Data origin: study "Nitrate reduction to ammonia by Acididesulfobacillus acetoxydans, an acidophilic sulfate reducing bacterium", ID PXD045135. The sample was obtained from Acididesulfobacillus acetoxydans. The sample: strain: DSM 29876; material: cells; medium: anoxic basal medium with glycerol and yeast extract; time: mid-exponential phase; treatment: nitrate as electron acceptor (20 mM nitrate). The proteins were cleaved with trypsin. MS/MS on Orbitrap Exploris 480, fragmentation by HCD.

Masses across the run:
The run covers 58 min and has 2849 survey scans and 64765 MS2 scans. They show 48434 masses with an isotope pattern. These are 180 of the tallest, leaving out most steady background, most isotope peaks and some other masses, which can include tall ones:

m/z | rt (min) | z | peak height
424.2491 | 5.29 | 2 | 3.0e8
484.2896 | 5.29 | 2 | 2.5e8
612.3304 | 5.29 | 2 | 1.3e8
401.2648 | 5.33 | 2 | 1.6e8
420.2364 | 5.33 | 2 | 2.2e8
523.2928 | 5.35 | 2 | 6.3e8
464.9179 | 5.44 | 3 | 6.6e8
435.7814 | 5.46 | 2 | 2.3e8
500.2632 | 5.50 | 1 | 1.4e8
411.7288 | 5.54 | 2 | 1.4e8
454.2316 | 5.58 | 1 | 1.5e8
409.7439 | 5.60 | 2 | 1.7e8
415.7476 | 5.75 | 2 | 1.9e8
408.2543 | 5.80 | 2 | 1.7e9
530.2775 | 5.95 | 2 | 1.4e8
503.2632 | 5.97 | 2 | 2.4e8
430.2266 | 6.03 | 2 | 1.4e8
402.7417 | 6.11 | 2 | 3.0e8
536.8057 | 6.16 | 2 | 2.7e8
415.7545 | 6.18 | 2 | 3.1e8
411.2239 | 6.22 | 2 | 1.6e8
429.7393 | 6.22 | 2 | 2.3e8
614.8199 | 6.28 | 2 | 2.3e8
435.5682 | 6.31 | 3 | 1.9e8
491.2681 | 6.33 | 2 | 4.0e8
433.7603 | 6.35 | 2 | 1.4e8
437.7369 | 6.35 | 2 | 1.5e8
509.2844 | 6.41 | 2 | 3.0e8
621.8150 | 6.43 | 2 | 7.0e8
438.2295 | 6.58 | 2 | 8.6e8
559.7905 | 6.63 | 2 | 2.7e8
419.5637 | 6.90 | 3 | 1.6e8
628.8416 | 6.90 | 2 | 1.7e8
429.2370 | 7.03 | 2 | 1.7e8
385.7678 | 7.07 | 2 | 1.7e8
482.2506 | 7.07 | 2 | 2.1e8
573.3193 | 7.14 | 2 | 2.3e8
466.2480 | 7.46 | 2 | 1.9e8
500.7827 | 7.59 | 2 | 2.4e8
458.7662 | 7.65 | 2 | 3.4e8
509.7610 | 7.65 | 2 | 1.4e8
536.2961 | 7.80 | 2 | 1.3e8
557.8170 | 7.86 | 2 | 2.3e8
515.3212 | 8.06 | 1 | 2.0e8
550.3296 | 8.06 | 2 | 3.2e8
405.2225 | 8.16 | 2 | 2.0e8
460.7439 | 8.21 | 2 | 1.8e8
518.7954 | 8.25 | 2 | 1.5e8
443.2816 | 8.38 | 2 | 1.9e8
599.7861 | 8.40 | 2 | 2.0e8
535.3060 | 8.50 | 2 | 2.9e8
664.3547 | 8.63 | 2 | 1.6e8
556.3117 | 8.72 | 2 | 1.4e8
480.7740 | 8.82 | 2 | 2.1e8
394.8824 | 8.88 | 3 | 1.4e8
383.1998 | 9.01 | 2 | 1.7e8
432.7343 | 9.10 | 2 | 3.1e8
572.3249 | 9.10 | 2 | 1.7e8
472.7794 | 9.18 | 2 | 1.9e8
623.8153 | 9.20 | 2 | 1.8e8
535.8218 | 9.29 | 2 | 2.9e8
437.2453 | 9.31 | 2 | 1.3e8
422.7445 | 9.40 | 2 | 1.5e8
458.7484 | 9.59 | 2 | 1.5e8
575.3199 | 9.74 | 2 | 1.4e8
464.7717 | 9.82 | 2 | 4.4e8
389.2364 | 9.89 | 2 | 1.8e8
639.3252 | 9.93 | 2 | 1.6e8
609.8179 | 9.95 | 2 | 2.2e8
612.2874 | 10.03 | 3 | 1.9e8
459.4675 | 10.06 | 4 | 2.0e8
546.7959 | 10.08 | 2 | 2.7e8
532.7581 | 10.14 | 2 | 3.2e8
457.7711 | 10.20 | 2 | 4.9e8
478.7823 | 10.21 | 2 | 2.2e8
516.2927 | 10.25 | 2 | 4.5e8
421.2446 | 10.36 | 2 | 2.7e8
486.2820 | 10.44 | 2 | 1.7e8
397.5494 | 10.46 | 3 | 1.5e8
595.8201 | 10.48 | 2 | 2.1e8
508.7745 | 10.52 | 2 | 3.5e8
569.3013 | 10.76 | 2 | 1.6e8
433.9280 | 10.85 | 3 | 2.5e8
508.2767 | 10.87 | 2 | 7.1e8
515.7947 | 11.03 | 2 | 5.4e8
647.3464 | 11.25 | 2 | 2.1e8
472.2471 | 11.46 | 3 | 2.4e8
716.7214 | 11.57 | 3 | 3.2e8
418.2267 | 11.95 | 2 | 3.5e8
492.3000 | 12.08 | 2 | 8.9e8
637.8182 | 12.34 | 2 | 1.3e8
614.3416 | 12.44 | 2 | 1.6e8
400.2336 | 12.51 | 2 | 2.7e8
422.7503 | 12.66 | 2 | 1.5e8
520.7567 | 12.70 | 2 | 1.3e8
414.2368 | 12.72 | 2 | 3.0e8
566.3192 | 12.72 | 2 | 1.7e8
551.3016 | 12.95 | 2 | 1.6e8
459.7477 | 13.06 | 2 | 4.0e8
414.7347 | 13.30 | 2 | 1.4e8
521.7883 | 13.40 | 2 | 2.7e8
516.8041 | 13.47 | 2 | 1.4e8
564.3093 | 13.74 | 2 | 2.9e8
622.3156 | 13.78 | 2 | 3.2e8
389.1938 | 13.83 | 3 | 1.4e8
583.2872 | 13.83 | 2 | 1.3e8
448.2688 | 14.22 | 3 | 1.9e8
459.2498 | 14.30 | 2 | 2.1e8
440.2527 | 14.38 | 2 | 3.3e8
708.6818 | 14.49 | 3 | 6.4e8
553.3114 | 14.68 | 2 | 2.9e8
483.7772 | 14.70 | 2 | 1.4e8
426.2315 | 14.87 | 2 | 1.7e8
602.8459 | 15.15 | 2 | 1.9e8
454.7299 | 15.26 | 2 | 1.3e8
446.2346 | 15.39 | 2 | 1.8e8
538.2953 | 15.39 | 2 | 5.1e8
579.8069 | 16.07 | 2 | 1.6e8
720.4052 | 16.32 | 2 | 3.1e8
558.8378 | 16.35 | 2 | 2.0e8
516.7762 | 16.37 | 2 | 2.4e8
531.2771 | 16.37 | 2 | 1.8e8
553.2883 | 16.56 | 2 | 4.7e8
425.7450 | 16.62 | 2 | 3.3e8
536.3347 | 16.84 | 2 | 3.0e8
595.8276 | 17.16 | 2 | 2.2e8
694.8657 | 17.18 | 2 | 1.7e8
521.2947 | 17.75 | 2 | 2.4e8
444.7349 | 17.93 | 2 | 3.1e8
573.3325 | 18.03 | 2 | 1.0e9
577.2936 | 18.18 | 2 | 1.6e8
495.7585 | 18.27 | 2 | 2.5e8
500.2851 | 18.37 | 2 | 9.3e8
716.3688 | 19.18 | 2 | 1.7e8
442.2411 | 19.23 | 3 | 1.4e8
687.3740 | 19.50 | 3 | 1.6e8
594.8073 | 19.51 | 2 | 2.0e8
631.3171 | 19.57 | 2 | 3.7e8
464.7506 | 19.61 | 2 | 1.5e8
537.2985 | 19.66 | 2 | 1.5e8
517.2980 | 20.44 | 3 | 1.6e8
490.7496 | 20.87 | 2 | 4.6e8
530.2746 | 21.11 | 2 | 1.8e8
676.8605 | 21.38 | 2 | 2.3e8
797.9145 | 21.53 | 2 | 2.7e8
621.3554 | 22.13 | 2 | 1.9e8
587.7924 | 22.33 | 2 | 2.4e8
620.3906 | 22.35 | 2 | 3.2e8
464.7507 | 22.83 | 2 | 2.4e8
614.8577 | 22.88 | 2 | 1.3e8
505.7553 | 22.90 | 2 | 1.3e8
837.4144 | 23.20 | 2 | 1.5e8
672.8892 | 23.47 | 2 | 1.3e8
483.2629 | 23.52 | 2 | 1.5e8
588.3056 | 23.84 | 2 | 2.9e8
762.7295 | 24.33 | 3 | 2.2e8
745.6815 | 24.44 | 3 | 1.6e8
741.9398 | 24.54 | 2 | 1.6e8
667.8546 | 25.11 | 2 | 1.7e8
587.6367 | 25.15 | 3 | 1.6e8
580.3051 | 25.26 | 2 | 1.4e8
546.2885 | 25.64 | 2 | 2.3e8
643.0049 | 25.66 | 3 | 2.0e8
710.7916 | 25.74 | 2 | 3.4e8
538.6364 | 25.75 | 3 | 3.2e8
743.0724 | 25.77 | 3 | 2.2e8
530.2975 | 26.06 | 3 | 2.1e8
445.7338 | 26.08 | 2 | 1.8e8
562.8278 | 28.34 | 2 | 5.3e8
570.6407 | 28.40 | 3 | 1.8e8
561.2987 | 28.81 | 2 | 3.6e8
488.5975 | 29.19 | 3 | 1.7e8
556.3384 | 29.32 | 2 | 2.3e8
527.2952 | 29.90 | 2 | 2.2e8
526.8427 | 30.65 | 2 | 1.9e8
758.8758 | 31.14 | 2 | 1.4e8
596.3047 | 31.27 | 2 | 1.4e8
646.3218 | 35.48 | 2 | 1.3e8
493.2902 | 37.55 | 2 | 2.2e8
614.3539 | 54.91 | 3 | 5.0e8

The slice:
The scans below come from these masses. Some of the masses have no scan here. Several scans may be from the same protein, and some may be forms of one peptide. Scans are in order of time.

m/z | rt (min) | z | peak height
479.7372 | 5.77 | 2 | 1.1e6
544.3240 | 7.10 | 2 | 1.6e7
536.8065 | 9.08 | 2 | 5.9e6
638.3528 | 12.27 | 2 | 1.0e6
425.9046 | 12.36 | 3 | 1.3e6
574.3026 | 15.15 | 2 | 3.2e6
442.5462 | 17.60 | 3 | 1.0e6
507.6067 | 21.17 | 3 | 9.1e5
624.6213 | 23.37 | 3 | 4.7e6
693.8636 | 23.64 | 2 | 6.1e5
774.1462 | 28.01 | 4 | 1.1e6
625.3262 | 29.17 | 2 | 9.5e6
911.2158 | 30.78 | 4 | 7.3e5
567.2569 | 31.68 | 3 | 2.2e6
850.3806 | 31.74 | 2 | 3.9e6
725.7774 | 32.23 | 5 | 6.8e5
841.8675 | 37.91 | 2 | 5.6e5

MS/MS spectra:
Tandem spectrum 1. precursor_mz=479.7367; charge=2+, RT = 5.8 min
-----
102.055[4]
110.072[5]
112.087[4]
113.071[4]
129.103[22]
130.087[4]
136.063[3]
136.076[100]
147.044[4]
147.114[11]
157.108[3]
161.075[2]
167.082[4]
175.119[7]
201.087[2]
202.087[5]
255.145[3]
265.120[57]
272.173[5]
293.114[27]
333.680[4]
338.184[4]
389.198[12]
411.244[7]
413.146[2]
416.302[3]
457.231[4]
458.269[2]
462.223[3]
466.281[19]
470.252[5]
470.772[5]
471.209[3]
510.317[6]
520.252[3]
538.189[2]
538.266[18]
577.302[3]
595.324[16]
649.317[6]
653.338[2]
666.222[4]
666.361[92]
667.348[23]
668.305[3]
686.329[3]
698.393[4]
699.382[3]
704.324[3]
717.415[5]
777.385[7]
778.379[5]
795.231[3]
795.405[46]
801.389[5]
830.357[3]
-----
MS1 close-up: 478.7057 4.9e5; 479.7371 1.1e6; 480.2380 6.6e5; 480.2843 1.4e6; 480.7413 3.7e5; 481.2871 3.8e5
Ranking:
1. YEAEYRK, 99%
Fragment ions:
- 147.114: y1
- 466.281: y3
- 595.324: y4
- 666.361: y5
- 795.405: y6
- 293.114: b2
- 129.103: y1-H2O
- 130.087: y1-NH3
- 778.379: y6-NH3
- 389.198: y6-H2O(2+)
- 265.120: a2
- 201.087: internal EA
- 520.252: internal AEYR
- 102.055: imm(E)
- 112.087: imm(R-NH3)
- 136.076: imm(Y)

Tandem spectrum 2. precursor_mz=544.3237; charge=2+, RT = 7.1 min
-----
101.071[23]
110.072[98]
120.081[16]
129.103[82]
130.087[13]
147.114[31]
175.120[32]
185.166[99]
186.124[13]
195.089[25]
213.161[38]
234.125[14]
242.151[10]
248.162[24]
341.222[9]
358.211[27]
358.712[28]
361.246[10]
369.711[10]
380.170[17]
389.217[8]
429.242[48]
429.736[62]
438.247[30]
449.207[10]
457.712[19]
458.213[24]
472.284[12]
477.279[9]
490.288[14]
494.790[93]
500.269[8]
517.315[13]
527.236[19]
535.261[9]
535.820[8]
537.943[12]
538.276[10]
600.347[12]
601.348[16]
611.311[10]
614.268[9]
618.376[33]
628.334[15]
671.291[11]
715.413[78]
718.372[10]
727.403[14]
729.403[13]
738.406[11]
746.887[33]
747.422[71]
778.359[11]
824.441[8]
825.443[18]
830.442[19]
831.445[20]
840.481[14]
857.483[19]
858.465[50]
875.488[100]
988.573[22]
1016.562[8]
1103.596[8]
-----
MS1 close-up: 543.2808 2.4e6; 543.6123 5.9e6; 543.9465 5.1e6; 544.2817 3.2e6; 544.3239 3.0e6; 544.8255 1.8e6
Ranking:
1. VLQEKEITK, 99%
Fragment ions:
- 147.114: y1
- 248.162: y2
- 361.246: y3
- 490.288: y4
- 747.422: y6
- 875.488: y7
- 438.247: y7(2+)
- 988.573: y8
- 494.790: y8(2+)
- 213.161: b2
- 341.222: b3
- 727.403: b6
- 840.481: b7
- 129.103: y1-H2O
- 130.087: y1-NH3
- 472.284: y4-H2O
- 857.483: y7-H2O
- 858.465: y7-NH3
- 429.242: y7-H2O(2+)
- 429.736: y7-NH3(2+)
- 185.166: a2
- 242.151: internal LQ
- 101.071: imm(Q)
Looks chimeric with: HGGGAFSGKDPTKVDR, charge 3, m/z 543.61; its peaks: y1 175.120, b2 195.089, b5 380.170, y3 389.217, y4 517.315, b6 527.236, b7 614.268, b8 671.291, y6 715.413, y7 830.442

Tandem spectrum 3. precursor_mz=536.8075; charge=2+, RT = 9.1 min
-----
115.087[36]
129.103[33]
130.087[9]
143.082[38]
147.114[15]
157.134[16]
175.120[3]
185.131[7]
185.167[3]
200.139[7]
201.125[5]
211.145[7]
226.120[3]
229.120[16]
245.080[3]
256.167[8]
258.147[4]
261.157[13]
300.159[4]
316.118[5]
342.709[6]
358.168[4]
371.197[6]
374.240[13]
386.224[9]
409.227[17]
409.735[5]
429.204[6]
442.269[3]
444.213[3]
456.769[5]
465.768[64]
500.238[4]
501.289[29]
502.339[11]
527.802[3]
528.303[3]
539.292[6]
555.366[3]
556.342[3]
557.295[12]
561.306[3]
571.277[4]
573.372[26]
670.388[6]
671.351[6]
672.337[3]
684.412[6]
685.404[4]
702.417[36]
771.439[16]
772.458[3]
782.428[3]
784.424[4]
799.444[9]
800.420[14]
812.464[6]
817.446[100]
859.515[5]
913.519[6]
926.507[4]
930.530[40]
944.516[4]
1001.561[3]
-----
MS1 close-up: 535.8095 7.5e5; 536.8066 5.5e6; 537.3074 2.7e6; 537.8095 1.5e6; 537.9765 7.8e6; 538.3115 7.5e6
Ranking:
1. AALDEAKLNK, 99%
Fragment ions:
- 147.114: y1
- 261.157: y2
- 374.240: y3
- 502.339: y4
- 573.372: y5
- 702.417: y6
- 817.446: y7
- 409.227: y7(2+)
- 930.530: y8
- 465.768: y8(2+)
- 1001.561: y9
- 501.289: y9(2+)
- 143.082: b2
- 256.167: b3
- 371.197: b4
- 500.238: b5
- 571.277: b6
- 812.464: b8
- 926.507: b9
- 129.103: y1-H2O
- 130.087: y1-NH3
- 556.342: y5-NH3
- 684.412: y6-H2O
- 342.709: y6-H2O(2+)
- 799.444: y7-H2O
- 800.420: y7-NH3
- 456.769: y8-H2O(2+)
- 115.087: a2
- 527.802: parent-H2O(2+)
- 157.134: internal AL-CO
- 185.131: internal AL
- 200.139: internal AK
- 201.125: internal LD-CO
- 229.120: internal LD
- 245.080: internal DE
- 300.159: internal ALD
- 316.118: internal DEA
- 429.204: internal ALDE
- 442.269: internal EAKL
- 444.213: internal DEAK
- 528.303: parent-H2O(2+) iso1

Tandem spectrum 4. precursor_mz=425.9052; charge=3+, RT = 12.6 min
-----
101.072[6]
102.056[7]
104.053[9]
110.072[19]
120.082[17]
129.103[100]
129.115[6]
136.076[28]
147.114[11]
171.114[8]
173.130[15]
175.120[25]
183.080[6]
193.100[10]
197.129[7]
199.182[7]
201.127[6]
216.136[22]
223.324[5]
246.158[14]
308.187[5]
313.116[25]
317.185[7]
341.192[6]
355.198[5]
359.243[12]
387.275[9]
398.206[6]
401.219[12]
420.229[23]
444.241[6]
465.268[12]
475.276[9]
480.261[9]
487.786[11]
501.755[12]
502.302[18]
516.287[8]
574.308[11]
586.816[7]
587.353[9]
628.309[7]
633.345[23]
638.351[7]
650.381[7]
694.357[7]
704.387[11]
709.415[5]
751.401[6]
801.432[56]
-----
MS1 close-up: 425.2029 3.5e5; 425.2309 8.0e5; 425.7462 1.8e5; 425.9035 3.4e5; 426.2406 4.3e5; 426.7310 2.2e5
Ranking:
1. KMSKPAMDVLR, 99%
Fragment ions:
- 175.120: y1
- 387.275: y3
- 502.302: y4
- 633.345: y5
- 704.387: y6
- 801.432: y7
- 401.219: y7(2+)
- 465.268: y8(2+)
- 574.308: y10(2+)
- 475.276: b4
- 420.229: parent-NH3(3+)
- 638.351: parent(2+)
- 104.053: imm(M)
- 129.115: imm(R)

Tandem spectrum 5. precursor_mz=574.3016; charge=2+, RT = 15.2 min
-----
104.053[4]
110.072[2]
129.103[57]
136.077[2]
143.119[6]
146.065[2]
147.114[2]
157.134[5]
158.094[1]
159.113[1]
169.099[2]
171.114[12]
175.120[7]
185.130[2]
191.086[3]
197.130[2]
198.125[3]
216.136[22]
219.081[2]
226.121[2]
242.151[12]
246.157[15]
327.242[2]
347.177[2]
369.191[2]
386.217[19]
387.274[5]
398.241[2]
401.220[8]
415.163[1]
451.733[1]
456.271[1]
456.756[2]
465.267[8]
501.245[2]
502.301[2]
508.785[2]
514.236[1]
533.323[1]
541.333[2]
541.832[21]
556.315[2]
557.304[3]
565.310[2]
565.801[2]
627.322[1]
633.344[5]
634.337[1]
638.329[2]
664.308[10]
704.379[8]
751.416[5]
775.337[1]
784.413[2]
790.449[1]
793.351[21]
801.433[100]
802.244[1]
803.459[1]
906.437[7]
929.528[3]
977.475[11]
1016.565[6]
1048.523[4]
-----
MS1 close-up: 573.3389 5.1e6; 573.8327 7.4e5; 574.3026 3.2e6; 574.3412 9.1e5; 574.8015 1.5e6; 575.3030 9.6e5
Compared with scan 4, this peptide measures about 128.11 Da lighter. Recurring here: that scan's y1, y3, y4, y5, y6, y7, y7(2+) and y8(2+). Shifted by that mass: scan 4's b4 to 347.177 (b3 here).
Ranking:
1. MSKPAMDVLR, 90%
Fragment ions:
- 175.120: y1
- 387.274: y3
- 502.301: y4
- 633.344: y5
- 704.379: y6
- 801.433: y7
- 401.220: y7(2+)
- 929.528: y8
- 465.267: y8(2+)
- 1016.565: y9
- 508.785: y9(2+)
- 219.081: b2
- 347.177: b3
- 158.094: y1-NH3
- 784.413: y7-NH3
- 456.756: y8-NH3(2+)
- 191.086: a2
- 514.236: internal PAMDV
- 627.322: internal PAMDVL
- 104.053: imm(M)
Looks chimeric with: VAAIEYDPNR, charge 2, m/z 574.29; its peaks: b2 171.114, b3 242.151, y3 386.217, y4 501.245, y5 664.308, y6 793.351, y7 906.437, y8 977.475

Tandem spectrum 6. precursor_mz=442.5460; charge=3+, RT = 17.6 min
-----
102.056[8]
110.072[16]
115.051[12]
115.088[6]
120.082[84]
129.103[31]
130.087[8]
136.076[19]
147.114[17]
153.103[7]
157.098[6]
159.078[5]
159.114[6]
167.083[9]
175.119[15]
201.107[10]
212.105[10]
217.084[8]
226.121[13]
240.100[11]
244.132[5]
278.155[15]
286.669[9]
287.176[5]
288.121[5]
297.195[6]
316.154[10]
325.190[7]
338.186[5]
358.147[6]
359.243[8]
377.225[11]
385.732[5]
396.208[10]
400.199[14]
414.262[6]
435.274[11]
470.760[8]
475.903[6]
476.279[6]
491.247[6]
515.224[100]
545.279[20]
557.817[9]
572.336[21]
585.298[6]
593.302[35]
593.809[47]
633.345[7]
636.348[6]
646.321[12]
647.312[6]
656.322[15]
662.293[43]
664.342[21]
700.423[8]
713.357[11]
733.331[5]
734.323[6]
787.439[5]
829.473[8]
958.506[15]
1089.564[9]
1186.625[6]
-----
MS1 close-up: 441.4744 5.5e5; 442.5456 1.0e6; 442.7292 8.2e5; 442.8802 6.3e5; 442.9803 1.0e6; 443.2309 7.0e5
Ranking:
1. RQDDFASEVMK, 99%
Fragment ions:
- 147.114: y1
- 278.155: y2
- 377.225: y3
- 593.302: y5
- 664.342: y6
- 400.199: b3
- 515.224: b4
- 662.293: b5
- 733.331: b6
- 129.103: y1-H2O
- 130.087: y1-NH3
- 646.321: y6-H2O
- 647.312: y6-NH3
- 159.078: internal AS
- 217.084: internal SE
- 288.121: internal ASE
- 316.154: internal SEV
- 102.056: imm(E)
- 120.082: imm(F)

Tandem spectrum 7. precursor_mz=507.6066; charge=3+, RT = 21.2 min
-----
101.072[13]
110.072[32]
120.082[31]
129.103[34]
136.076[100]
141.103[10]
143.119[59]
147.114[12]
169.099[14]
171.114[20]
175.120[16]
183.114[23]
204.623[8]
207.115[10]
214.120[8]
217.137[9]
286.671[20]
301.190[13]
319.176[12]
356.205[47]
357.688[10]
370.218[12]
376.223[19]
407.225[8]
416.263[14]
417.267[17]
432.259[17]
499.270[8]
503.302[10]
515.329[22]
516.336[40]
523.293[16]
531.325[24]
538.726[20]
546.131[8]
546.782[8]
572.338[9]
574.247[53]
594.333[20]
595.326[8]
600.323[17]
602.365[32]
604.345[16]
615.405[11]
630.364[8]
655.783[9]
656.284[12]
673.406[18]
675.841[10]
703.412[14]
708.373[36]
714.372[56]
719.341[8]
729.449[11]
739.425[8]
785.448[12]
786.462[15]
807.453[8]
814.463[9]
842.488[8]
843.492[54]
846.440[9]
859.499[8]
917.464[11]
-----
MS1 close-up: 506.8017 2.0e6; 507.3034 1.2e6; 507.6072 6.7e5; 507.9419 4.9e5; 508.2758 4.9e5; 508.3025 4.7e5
Ranking:
1. ARQPFNVNAFTQK, 99%
Fragment ions:
- 147.114: y1
- 376.223: y3
- 523.293: y4
- 594.333: y5
- 708.373: y6
- 807.453: y7
- 356.205: b3
- 600.323: b5
- 714.372: b6
- 357.688: b6(2+)
- 407.225: b7(2+)
- 129.103: y1-H2O
- 572.338: a5
- 101.072: imm(Q)
- 120.082: imm(F)

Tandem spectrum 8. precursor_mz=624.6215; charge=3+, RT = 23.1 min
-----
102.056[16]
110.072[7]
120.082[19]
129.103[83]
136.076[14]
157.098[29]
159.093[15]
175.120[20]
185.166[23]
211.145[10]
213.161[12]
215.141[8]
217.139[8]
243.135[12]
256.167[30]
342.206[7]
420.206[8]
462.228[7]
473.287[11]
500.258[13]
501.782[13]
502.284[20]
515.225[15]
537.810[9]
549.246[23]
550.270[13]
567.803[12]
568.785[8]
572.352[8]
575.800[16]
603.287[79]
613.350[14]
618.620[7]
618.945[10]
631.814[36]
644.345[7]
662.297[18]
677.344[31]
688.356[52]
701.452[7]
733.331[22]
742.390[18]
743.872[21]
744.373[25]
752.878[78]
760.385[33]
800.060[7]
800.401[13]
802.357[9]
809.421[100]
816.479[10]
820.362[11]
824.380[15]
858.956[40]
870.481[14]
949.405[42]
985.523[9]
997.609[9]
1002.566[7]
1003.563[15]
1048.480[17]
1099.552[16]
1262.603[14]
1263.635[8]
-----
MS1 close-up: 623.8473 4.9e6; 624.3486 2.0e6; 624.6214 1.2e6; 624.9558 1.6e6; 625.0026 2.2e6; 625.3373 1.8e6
Against scan 6, this peptide measures about 546.23 Da heavier. Recurring here: that scan's b4, b5 and b6. Shifted by that mass: that scan's y2 to 824.380 (y6 here).
Ranking:
1. RQDDFASEVM[Oxidation]KEMNR, 99%
Fragment ions:
- 175.120: y1
- 420.206: y3
- 549.246: y4
- 677.344: y5
- 824.380: y6
- 462.228: y7(2+)
- 515.225: b4
- 662.297: b5
- 733.331: b6
- 820.362: b7
- 949.405: b8
- 1048.480: b9
- 760.385: y6-CH4SO
- 802.357: b7-H2O
- 603.287: parent-CH4SO(3+)
- 618.620: parent-H2O(3+)
- 618.945: parent-NH3(3+)
- 102.056: imm(E)
- 120.082: imm(F)
Looks chimeric with: GVVLELYNDKELSHTR, charge 3, m/z 625.00; its peaks: b2 157.098, b3 256.167, y4 500.258, y6 742.390, y7 870.481, y9 1099.552

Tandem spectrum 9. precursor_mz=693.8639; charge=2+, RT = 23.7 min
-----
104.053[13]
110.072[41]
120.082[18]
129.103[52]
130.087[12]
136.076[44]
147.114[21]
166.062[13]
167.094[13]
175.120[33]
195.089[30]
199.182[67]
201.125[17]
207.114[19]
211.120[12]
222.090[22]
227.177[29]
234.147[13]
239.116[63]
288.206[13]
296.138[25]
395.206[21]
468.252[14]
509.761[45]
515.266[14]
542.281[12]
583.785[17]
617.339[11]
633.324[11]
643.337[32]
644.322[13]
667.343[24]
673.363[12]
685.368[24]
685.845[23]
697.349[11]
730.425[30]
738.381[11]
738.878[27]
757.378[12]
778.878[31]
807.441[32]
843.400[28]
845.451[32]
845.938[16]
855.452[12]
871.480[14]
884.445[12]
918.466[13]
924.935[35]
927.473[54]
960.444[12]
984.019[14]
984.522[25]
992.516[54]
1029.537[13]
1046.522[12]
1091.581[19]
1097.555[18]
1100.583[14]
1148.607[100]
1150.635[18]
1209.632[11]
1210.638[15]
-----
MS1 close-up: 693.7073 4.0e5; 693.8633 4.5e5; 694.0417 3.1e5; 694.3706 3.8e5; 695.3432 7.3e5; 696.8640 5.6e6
Ranking:
1. THGVFDLNTLNR, 99%
Fragment ions:
- 175.120: y1
- 617.339: y5
- 730.425: y6
- 845.451: y7
- 992.516: y8
- 1091.581: y9
- 1148.607: y10
- 643.337: y11(2+)
- 239.116: b2
- 296.138: b3
- 395.206: b4
- 542.281: b5
- 211.120: a2
- 110.072: imm(H)
- 120.082: imm(F)

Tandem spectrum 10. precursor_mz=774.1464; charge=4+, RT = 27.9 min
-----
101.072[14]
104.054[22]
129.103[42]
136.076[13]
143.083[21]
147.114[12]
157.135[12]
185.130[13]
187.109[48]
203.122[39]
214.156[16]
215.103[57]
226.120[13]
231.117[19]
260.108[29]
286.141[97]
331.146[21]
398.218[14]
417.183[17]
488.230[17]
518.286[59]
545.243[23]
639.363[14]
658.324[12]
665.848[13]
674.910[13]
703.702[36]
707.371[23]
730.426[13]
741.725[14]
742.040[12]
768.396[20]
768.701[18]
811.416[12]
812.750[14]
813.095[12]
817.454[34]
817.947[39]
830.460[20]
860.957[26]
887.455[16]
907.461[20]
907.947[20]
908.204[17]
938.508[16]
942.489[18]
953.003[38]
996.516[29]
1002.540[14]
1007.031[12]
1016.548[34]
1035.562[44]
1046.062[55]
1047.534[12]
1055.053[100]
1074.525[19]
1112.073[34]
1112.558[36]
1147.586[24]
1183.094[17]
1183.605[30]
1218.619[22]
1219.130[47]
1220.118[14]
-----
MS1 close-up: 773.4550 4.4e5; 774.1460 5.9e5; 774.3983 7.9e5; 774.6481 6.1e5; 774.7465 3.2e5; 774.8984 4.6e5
Ranking:
1. DVAMQIAAANPQYVSREDVPAEVLQHNK, 99%
Fragment ions:
- 147.114: y1
- 398.218: y3
- 639.363: y5
- 938.508: y8
- 1035.562: y9
- 518.286: y9(2+)
- 811.416: y14(2+)
- 860.957: y15(2+)
- 942.489: y16(2+)
- 1055.053: y18(2+)
- 703.702: y18(3+)
- 1112.073: y19(2+)
- 741.725: y19(3+)
- 1147.586: y20(2+)
- 1183.094: y21(2+)
- 1218.619: y22(2+)
- 812.750: y22(3+)
- 215.103: b2
- 286.141: b3
- 417.183: b4
- 545.243: b5
- 658.324: b6
- 129.103: y1-H2O
- 187.109: a2
- 143.083: internal AA
- 157.135: internal IA-CO
- 185.130: internal IA
- 226.120: internal PQ
- 260.108: internal MQ
- 331.146: internal AMQ
- 101.072: imm(Q)
- 104.054: imm(M)
- 136.076: imm(Y)
- 1183.605: y21(2+) iso1
- 1219.130: y22(2+) iso1

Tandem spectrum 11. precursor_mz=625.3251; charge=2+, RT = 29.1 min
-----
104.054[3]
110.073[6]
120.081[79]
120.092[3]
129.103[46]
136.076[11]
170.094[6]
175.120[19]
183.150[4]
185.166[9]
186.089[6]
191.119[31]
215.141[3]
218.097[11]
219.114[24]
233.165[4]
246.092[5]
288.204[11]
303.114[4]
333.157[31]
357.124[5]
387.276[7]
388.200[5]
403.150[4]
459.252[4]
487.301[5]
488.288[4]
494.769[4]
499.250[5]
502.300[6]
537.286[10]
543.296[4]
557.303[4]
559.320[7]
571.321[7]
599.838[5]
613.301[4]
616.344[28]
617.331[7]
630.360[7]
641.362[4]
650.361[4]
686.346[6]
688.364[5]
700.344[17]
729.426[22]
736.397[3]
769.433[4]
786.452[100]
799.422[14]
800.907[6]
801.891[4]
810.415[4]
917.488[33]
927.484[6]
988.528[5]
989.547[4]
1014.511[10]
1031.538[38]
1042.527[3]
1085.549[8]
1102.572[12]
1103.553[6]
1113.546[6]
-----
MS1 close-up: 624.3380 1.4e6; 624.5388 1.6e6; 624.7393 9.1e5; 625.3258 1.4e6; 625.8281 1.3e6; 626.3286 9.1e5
Ranking:
1. FANMGLNDVLR, 99%
Fragment ions:
- 175.120: y1
- 288.204: y2
- 387.276: y3
- 502.300: y4
- 616.344: y5
- 729.426: y6
- 786.452: y7
- 917.488: y8
- 459.252: y8(2+)
- 1031.538: y9
- 1102.572: y10
- 219.114: b2
- 333.157: b3
- 769.433: y7-NH3
- 1014.511: y9-NH3
- 1085.549: y10-NH3
- 191.119: a2
- 186.089: internal AN
- 218.097: internal NM-CO
- 246.092: internal NM
- 303.114: internal NMG
- 104.054: imm(M)
- 120.081: imm(F)

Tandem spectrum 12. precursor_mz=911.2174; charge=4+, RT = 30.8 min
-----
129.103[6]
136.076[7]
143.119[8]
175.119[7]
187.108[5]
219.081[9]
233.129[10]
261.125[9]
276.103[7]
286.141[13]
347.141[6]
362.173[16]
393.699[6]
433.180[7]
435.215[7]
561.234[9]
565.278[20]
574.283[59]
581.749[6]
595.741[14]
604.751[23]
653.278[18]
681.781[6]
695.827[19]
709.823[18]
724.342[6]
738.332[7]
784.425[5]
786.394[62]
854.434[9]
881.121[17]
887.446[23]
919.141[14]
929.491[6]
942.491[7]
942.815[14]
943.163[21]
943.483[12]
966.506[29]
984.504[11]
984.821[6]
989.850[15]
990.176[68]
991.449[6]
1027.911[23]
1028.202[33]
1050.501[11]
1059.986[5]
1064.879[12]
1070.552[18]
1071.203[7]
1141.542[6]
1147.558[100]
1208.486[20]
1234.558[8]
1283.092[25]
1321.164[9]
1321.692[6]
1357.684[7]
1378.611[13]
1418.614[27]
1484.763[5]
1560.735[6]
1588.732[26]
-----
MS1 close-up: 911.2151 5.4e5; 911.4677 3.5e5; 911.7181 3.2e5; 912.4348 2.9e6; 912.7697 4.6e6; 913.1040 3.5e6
Ranking:
1. DVAM[Oxidation]QIAAANPQYVSREDVPAEVLQHNKDIFR as its M+1 isotope, 35%
2. DVAM[Oxidation]QIAAANPQYVSREDVPAEVLQ[Deamidated]HNKDIFR, 25%
3. DVAM[Oxidation]QIAAANPQYVSREDVPAEVLQHN[Deamidated]KDIFR, 5%
4. anything else, 35%
Fragment ions under the best match:
- 175.119: y1
- 929.491: y7
- 942.491: y24(3+)
- 989.850: y26(3+)
- 286.141: b3
- 433.180: b4
- 561.234: b5
- 887.446: b9
- 187.108: a2
- 136.076: imm(Y)
- 990.176: y26(3+) iso1

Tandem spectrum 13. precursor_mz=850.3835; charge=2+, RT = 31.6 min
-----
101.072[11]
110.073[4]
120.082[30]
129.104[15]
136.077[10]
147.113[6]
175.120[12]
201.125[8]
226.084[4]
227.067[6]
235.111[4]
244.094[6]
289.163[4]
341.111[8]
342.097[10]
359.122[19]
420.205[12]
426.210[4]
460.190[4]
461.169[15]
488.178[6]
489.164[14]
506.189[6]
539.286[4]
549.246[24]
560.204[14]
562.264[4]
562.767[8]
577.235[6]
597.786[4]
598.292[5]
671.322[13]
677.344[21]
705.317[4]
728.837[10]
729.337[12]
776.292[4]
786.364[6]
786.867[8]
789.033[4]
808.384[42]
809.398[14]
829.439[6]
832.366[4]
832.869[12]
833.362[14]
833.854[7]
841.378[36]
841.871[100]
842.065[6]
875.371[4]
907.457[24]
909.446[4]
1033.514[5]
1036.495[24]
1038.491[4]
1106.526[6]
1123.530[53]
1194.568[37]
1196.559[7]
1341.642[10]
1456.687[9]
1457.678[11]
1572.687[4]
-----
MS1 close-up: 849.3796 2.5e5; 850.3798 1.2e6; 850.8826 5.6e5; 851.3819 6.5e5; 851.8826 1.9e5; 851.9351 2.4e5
Against scan 8, the neutral mass is about 172.09 Da lighter. Shared peaks include that scan's y1, y3, y4 and y5.
Ranking:
1. QDDFASEVMKEMNR, 99%
Fragment ions:
- 175.120: y1
- 289.163: y2
- 420.205: y3
- 549.246: y4
- 677.344: y5
- 808.384: y6
- 907.457: y7
- 1036.495: y8
- 1123.530: y9
- 562.264: y9(2+)
- 1194.568: y10
- 597.786: y10(2+)
- 1341.642: y11
- 671.322: y11(2+)
- 728.837: y12(2+)
- 244.094: b2
- 359.122: b3
- 506.189: b4
- 577.235: b5
- 226.084: b2-H2O
- 227.067: b2-NH3
- 341.111: b3-H2O
- 342.097: b3-NH3
- 488.178: b4-H2O
- 489.164: b4-NH3
- 560.204: b5-NH3
- 101.072: a1
- 841.378: parent-H2O(2+)
- 841.871: parent-NH3(2+)
- 120.082: imm(F)
- 598.292: y10(2+) iso1
- 729.337: y12(2+) iso1

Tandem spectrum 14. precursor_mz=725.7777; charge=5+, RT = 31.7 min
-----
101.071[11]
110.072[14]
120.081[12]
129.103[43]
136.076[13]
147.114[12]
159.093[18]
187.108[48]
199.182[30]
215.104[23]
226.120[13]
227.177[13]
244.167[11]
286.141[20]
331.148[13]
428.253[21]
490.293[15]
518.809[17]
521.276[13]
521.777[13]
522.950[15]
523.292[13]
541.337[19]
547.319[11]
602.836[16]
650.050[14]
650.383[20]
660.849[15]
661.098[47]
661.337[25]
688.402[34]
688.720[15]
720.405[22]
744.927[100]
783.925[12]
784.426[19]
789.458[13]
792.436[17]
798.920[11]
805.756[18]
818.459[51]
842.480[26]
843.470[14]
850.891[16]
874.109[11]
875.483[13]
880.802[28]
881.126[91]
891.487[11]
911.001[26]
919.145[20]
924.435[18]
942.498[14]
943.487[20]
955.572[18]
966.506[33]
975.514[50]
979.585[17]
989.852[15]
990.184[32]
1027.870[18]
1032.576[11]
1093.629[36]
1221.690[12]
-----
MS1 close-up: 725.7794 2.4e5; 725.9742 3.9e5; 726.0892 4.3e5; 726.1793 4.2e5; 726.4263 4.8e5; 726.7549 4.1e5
Compared with scan 10, this peptide measures about 531.30 Da heavier. The peaks in common include scan 10's b2 and b3. Moved by the same mass, divided by the ion's charge: that scan's y9(2+) to 783.925 (y13(2+) here), y18(3+) to 880.802 (y22(3+) here), y22(3+) to 989.852 (y26(3+) here).
Ranking:
1. DVAMQIAAANPQYVSREDVPAEVLQHNKDIFR, 90%
Fragment ions:
- 792.436: y6
- 783.925: y13(2+)
- 522.950: y13(3+)
- 805.756: y20(3+)
- 880.802: y22(3+)
- 942.498: y24(3+)
- 989.852: y26(3+)
- 215.104: b2
- 286.141: b3
- 187.108: a2
- 101.071: imm(Q)
- 110.072: imm(H)
- 120.081: imm(F)
- 136.076: imm(Y)
- 784.426: y13(2+) iso1
- 990.184: y26(3+) iso1
Looks chimeric with: IDKAIFPGIQGGPLMHVIAAK, charge 3, m/z 726.09; its peaks: y1 147.114, b4 428.253, b5 541.337, b6 688.402, b8 842.480, b9 955.572, y9 979.585, y11 1093.629, y12 1221.690

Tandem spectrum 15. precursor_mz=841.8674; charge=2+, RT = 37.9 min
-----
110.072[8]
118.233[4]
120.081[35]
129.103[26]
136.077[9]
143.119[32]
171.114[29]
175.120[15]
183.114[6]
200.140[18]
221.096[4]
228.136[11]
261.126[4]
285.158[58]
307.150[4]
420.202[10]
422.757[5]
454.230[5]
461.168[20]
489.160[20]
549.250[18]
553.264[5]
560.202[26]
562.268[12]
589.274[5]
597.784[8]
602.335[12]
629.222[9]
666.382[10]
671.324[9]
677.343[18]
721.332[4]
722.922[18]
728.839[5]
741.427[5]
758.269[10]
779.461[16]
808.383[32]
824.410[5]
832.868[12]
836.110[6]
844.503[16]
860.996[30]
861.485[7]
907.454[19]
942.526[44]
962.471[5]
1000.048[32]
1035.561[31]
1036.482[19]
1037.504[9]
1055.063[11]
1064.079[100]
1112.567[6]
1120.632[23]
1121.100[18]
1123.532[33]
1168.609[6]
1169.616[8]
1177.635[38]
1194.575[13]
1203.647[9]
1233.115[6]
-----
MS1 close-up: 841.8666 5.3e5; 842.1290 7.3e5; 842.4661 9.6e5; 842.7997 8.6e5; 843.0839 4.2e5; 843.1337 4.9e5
Compared with scan 13, the neutral mass is about 17.03 Da lighter. Recurring here: scan 13's y7, y8, y9, y9(2+), y10, y10(2+), y11(2+) and y12(2+). Shifted by that mass: scan 13's b4 to 489.160, b5 to 560.202.
Ranking:
1. [Gln->pyro-Glu]-QDDFASEVMKEMNR, 99%
Fragment ions:
- 175.120: y1
- 420.202: y3
- 549.250: y4
- 677.343: y5
- 808.383: y6
- 907.454: y7
- 454.230: y7(2+)
- 1036.482: y8
- 1123.532: y9
- 562.268: y9(2+)
- 1194.575: y10
- 597.784: y10(2+)
- 671.324: y11(2+)
- 728.839: y12(2+)
- 489.160: b4
- 560.202: b5
- 553.264: y9-H2O(2+)
- 589.274: y10-NH3(2+)
- 629.222: b6-H2O
- 758.269: b7-H2O
- 461.168: a4
- 832.868: parent-H2O(2+)
- 120.081: imm(F)

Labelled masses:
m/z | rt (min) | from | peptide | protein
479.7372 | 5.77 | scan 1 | YEAEYRK | hisC
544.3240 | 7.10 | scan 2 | VLQEKEITK | RNA polymerase sigma factor 54 interaction domain protein (A0A8S0X6T4)
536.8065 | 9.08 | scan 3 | AALDEAKLNK | RNA polymerase sigma factor 54 interaction domain protein (A0A8S0X6T4)
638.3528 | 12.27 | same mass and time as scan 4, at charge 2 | KMSKPAMDVLR | RNA polymerase sigma factor 54 interaction domain protein (A0A8S0X6T4)
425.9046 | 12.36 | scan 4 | KMSKPAMDVLR | RNA polymerase sigma factor 54 interaction domain protein (A0A8S0X6T4)
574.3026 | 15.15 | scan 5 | MSKPAMDVLR | RNA polymerase sigma factor 54 interaction domain protein (A0A8S0X6T4)
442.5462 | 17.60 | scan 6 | RQDDFASEVMK | tsf
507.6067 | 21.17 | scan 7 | ARQPFNVNAFTQK | hisC
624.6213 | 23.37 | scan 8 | RQDDFASEVM[Oxidation]KEMNR | tsf
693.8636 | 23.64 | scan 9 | THGVFDLNTLNR | Glycosyl transferase (A0A8S0X3S9)
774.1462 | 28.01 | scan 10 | DVAMQIAAANPQYVSREDVPAEVLQHNK | tsf
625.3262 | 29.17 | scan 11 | FANMGLNDVLR | RNA polymerase sigma factor 54 interaction domain protein (A0A8S0X6T4)
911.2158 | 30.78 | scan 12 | DVAM[Oxidation]QIAAANPQYVSREDVPAEVLQHNKDIFR as its M+1 isotope (only a guess) | tsf, if the peptide is right
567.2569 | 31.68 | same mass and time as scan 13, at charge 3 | QDDFASEVMKEMNR | tsf
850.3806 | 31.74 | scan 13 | QDDFASEVMKEMNR | tsf
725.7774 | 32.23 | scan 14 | DVAMQIAAANPQYVSREDVPAEVLQHNKDIFR | tsf
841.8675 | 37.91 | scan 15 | [Gln->pyro-Glu]-QDDFASEVMKEMNR | tsf

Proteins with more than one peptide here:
- Scans 1 and 7: 2 peptides of Histidinol-phosphate aminotransferase (hisC, A0A8S0W986). These scans cover residues 244-256 and 264-270 of its 359 residues.
- Scans 2, 3, 4, 5 and 11: 5 peptides of RNA polymerase sigma factor 54 interaction domain protein (DEACI_0791, A0A8S0X6T4). These scans cover residues 269-277, 352-362, 409-419 and 428-437 of its 461 residues.
- Scans 6, 8, 10, 13, 14 and 15: 5 peptides of Elongation factor Ts (tsf, A0A8S0WQD7). These scans cover residues 97-128 and 203-217 of its 217 residues. Scan 12 may belong here too.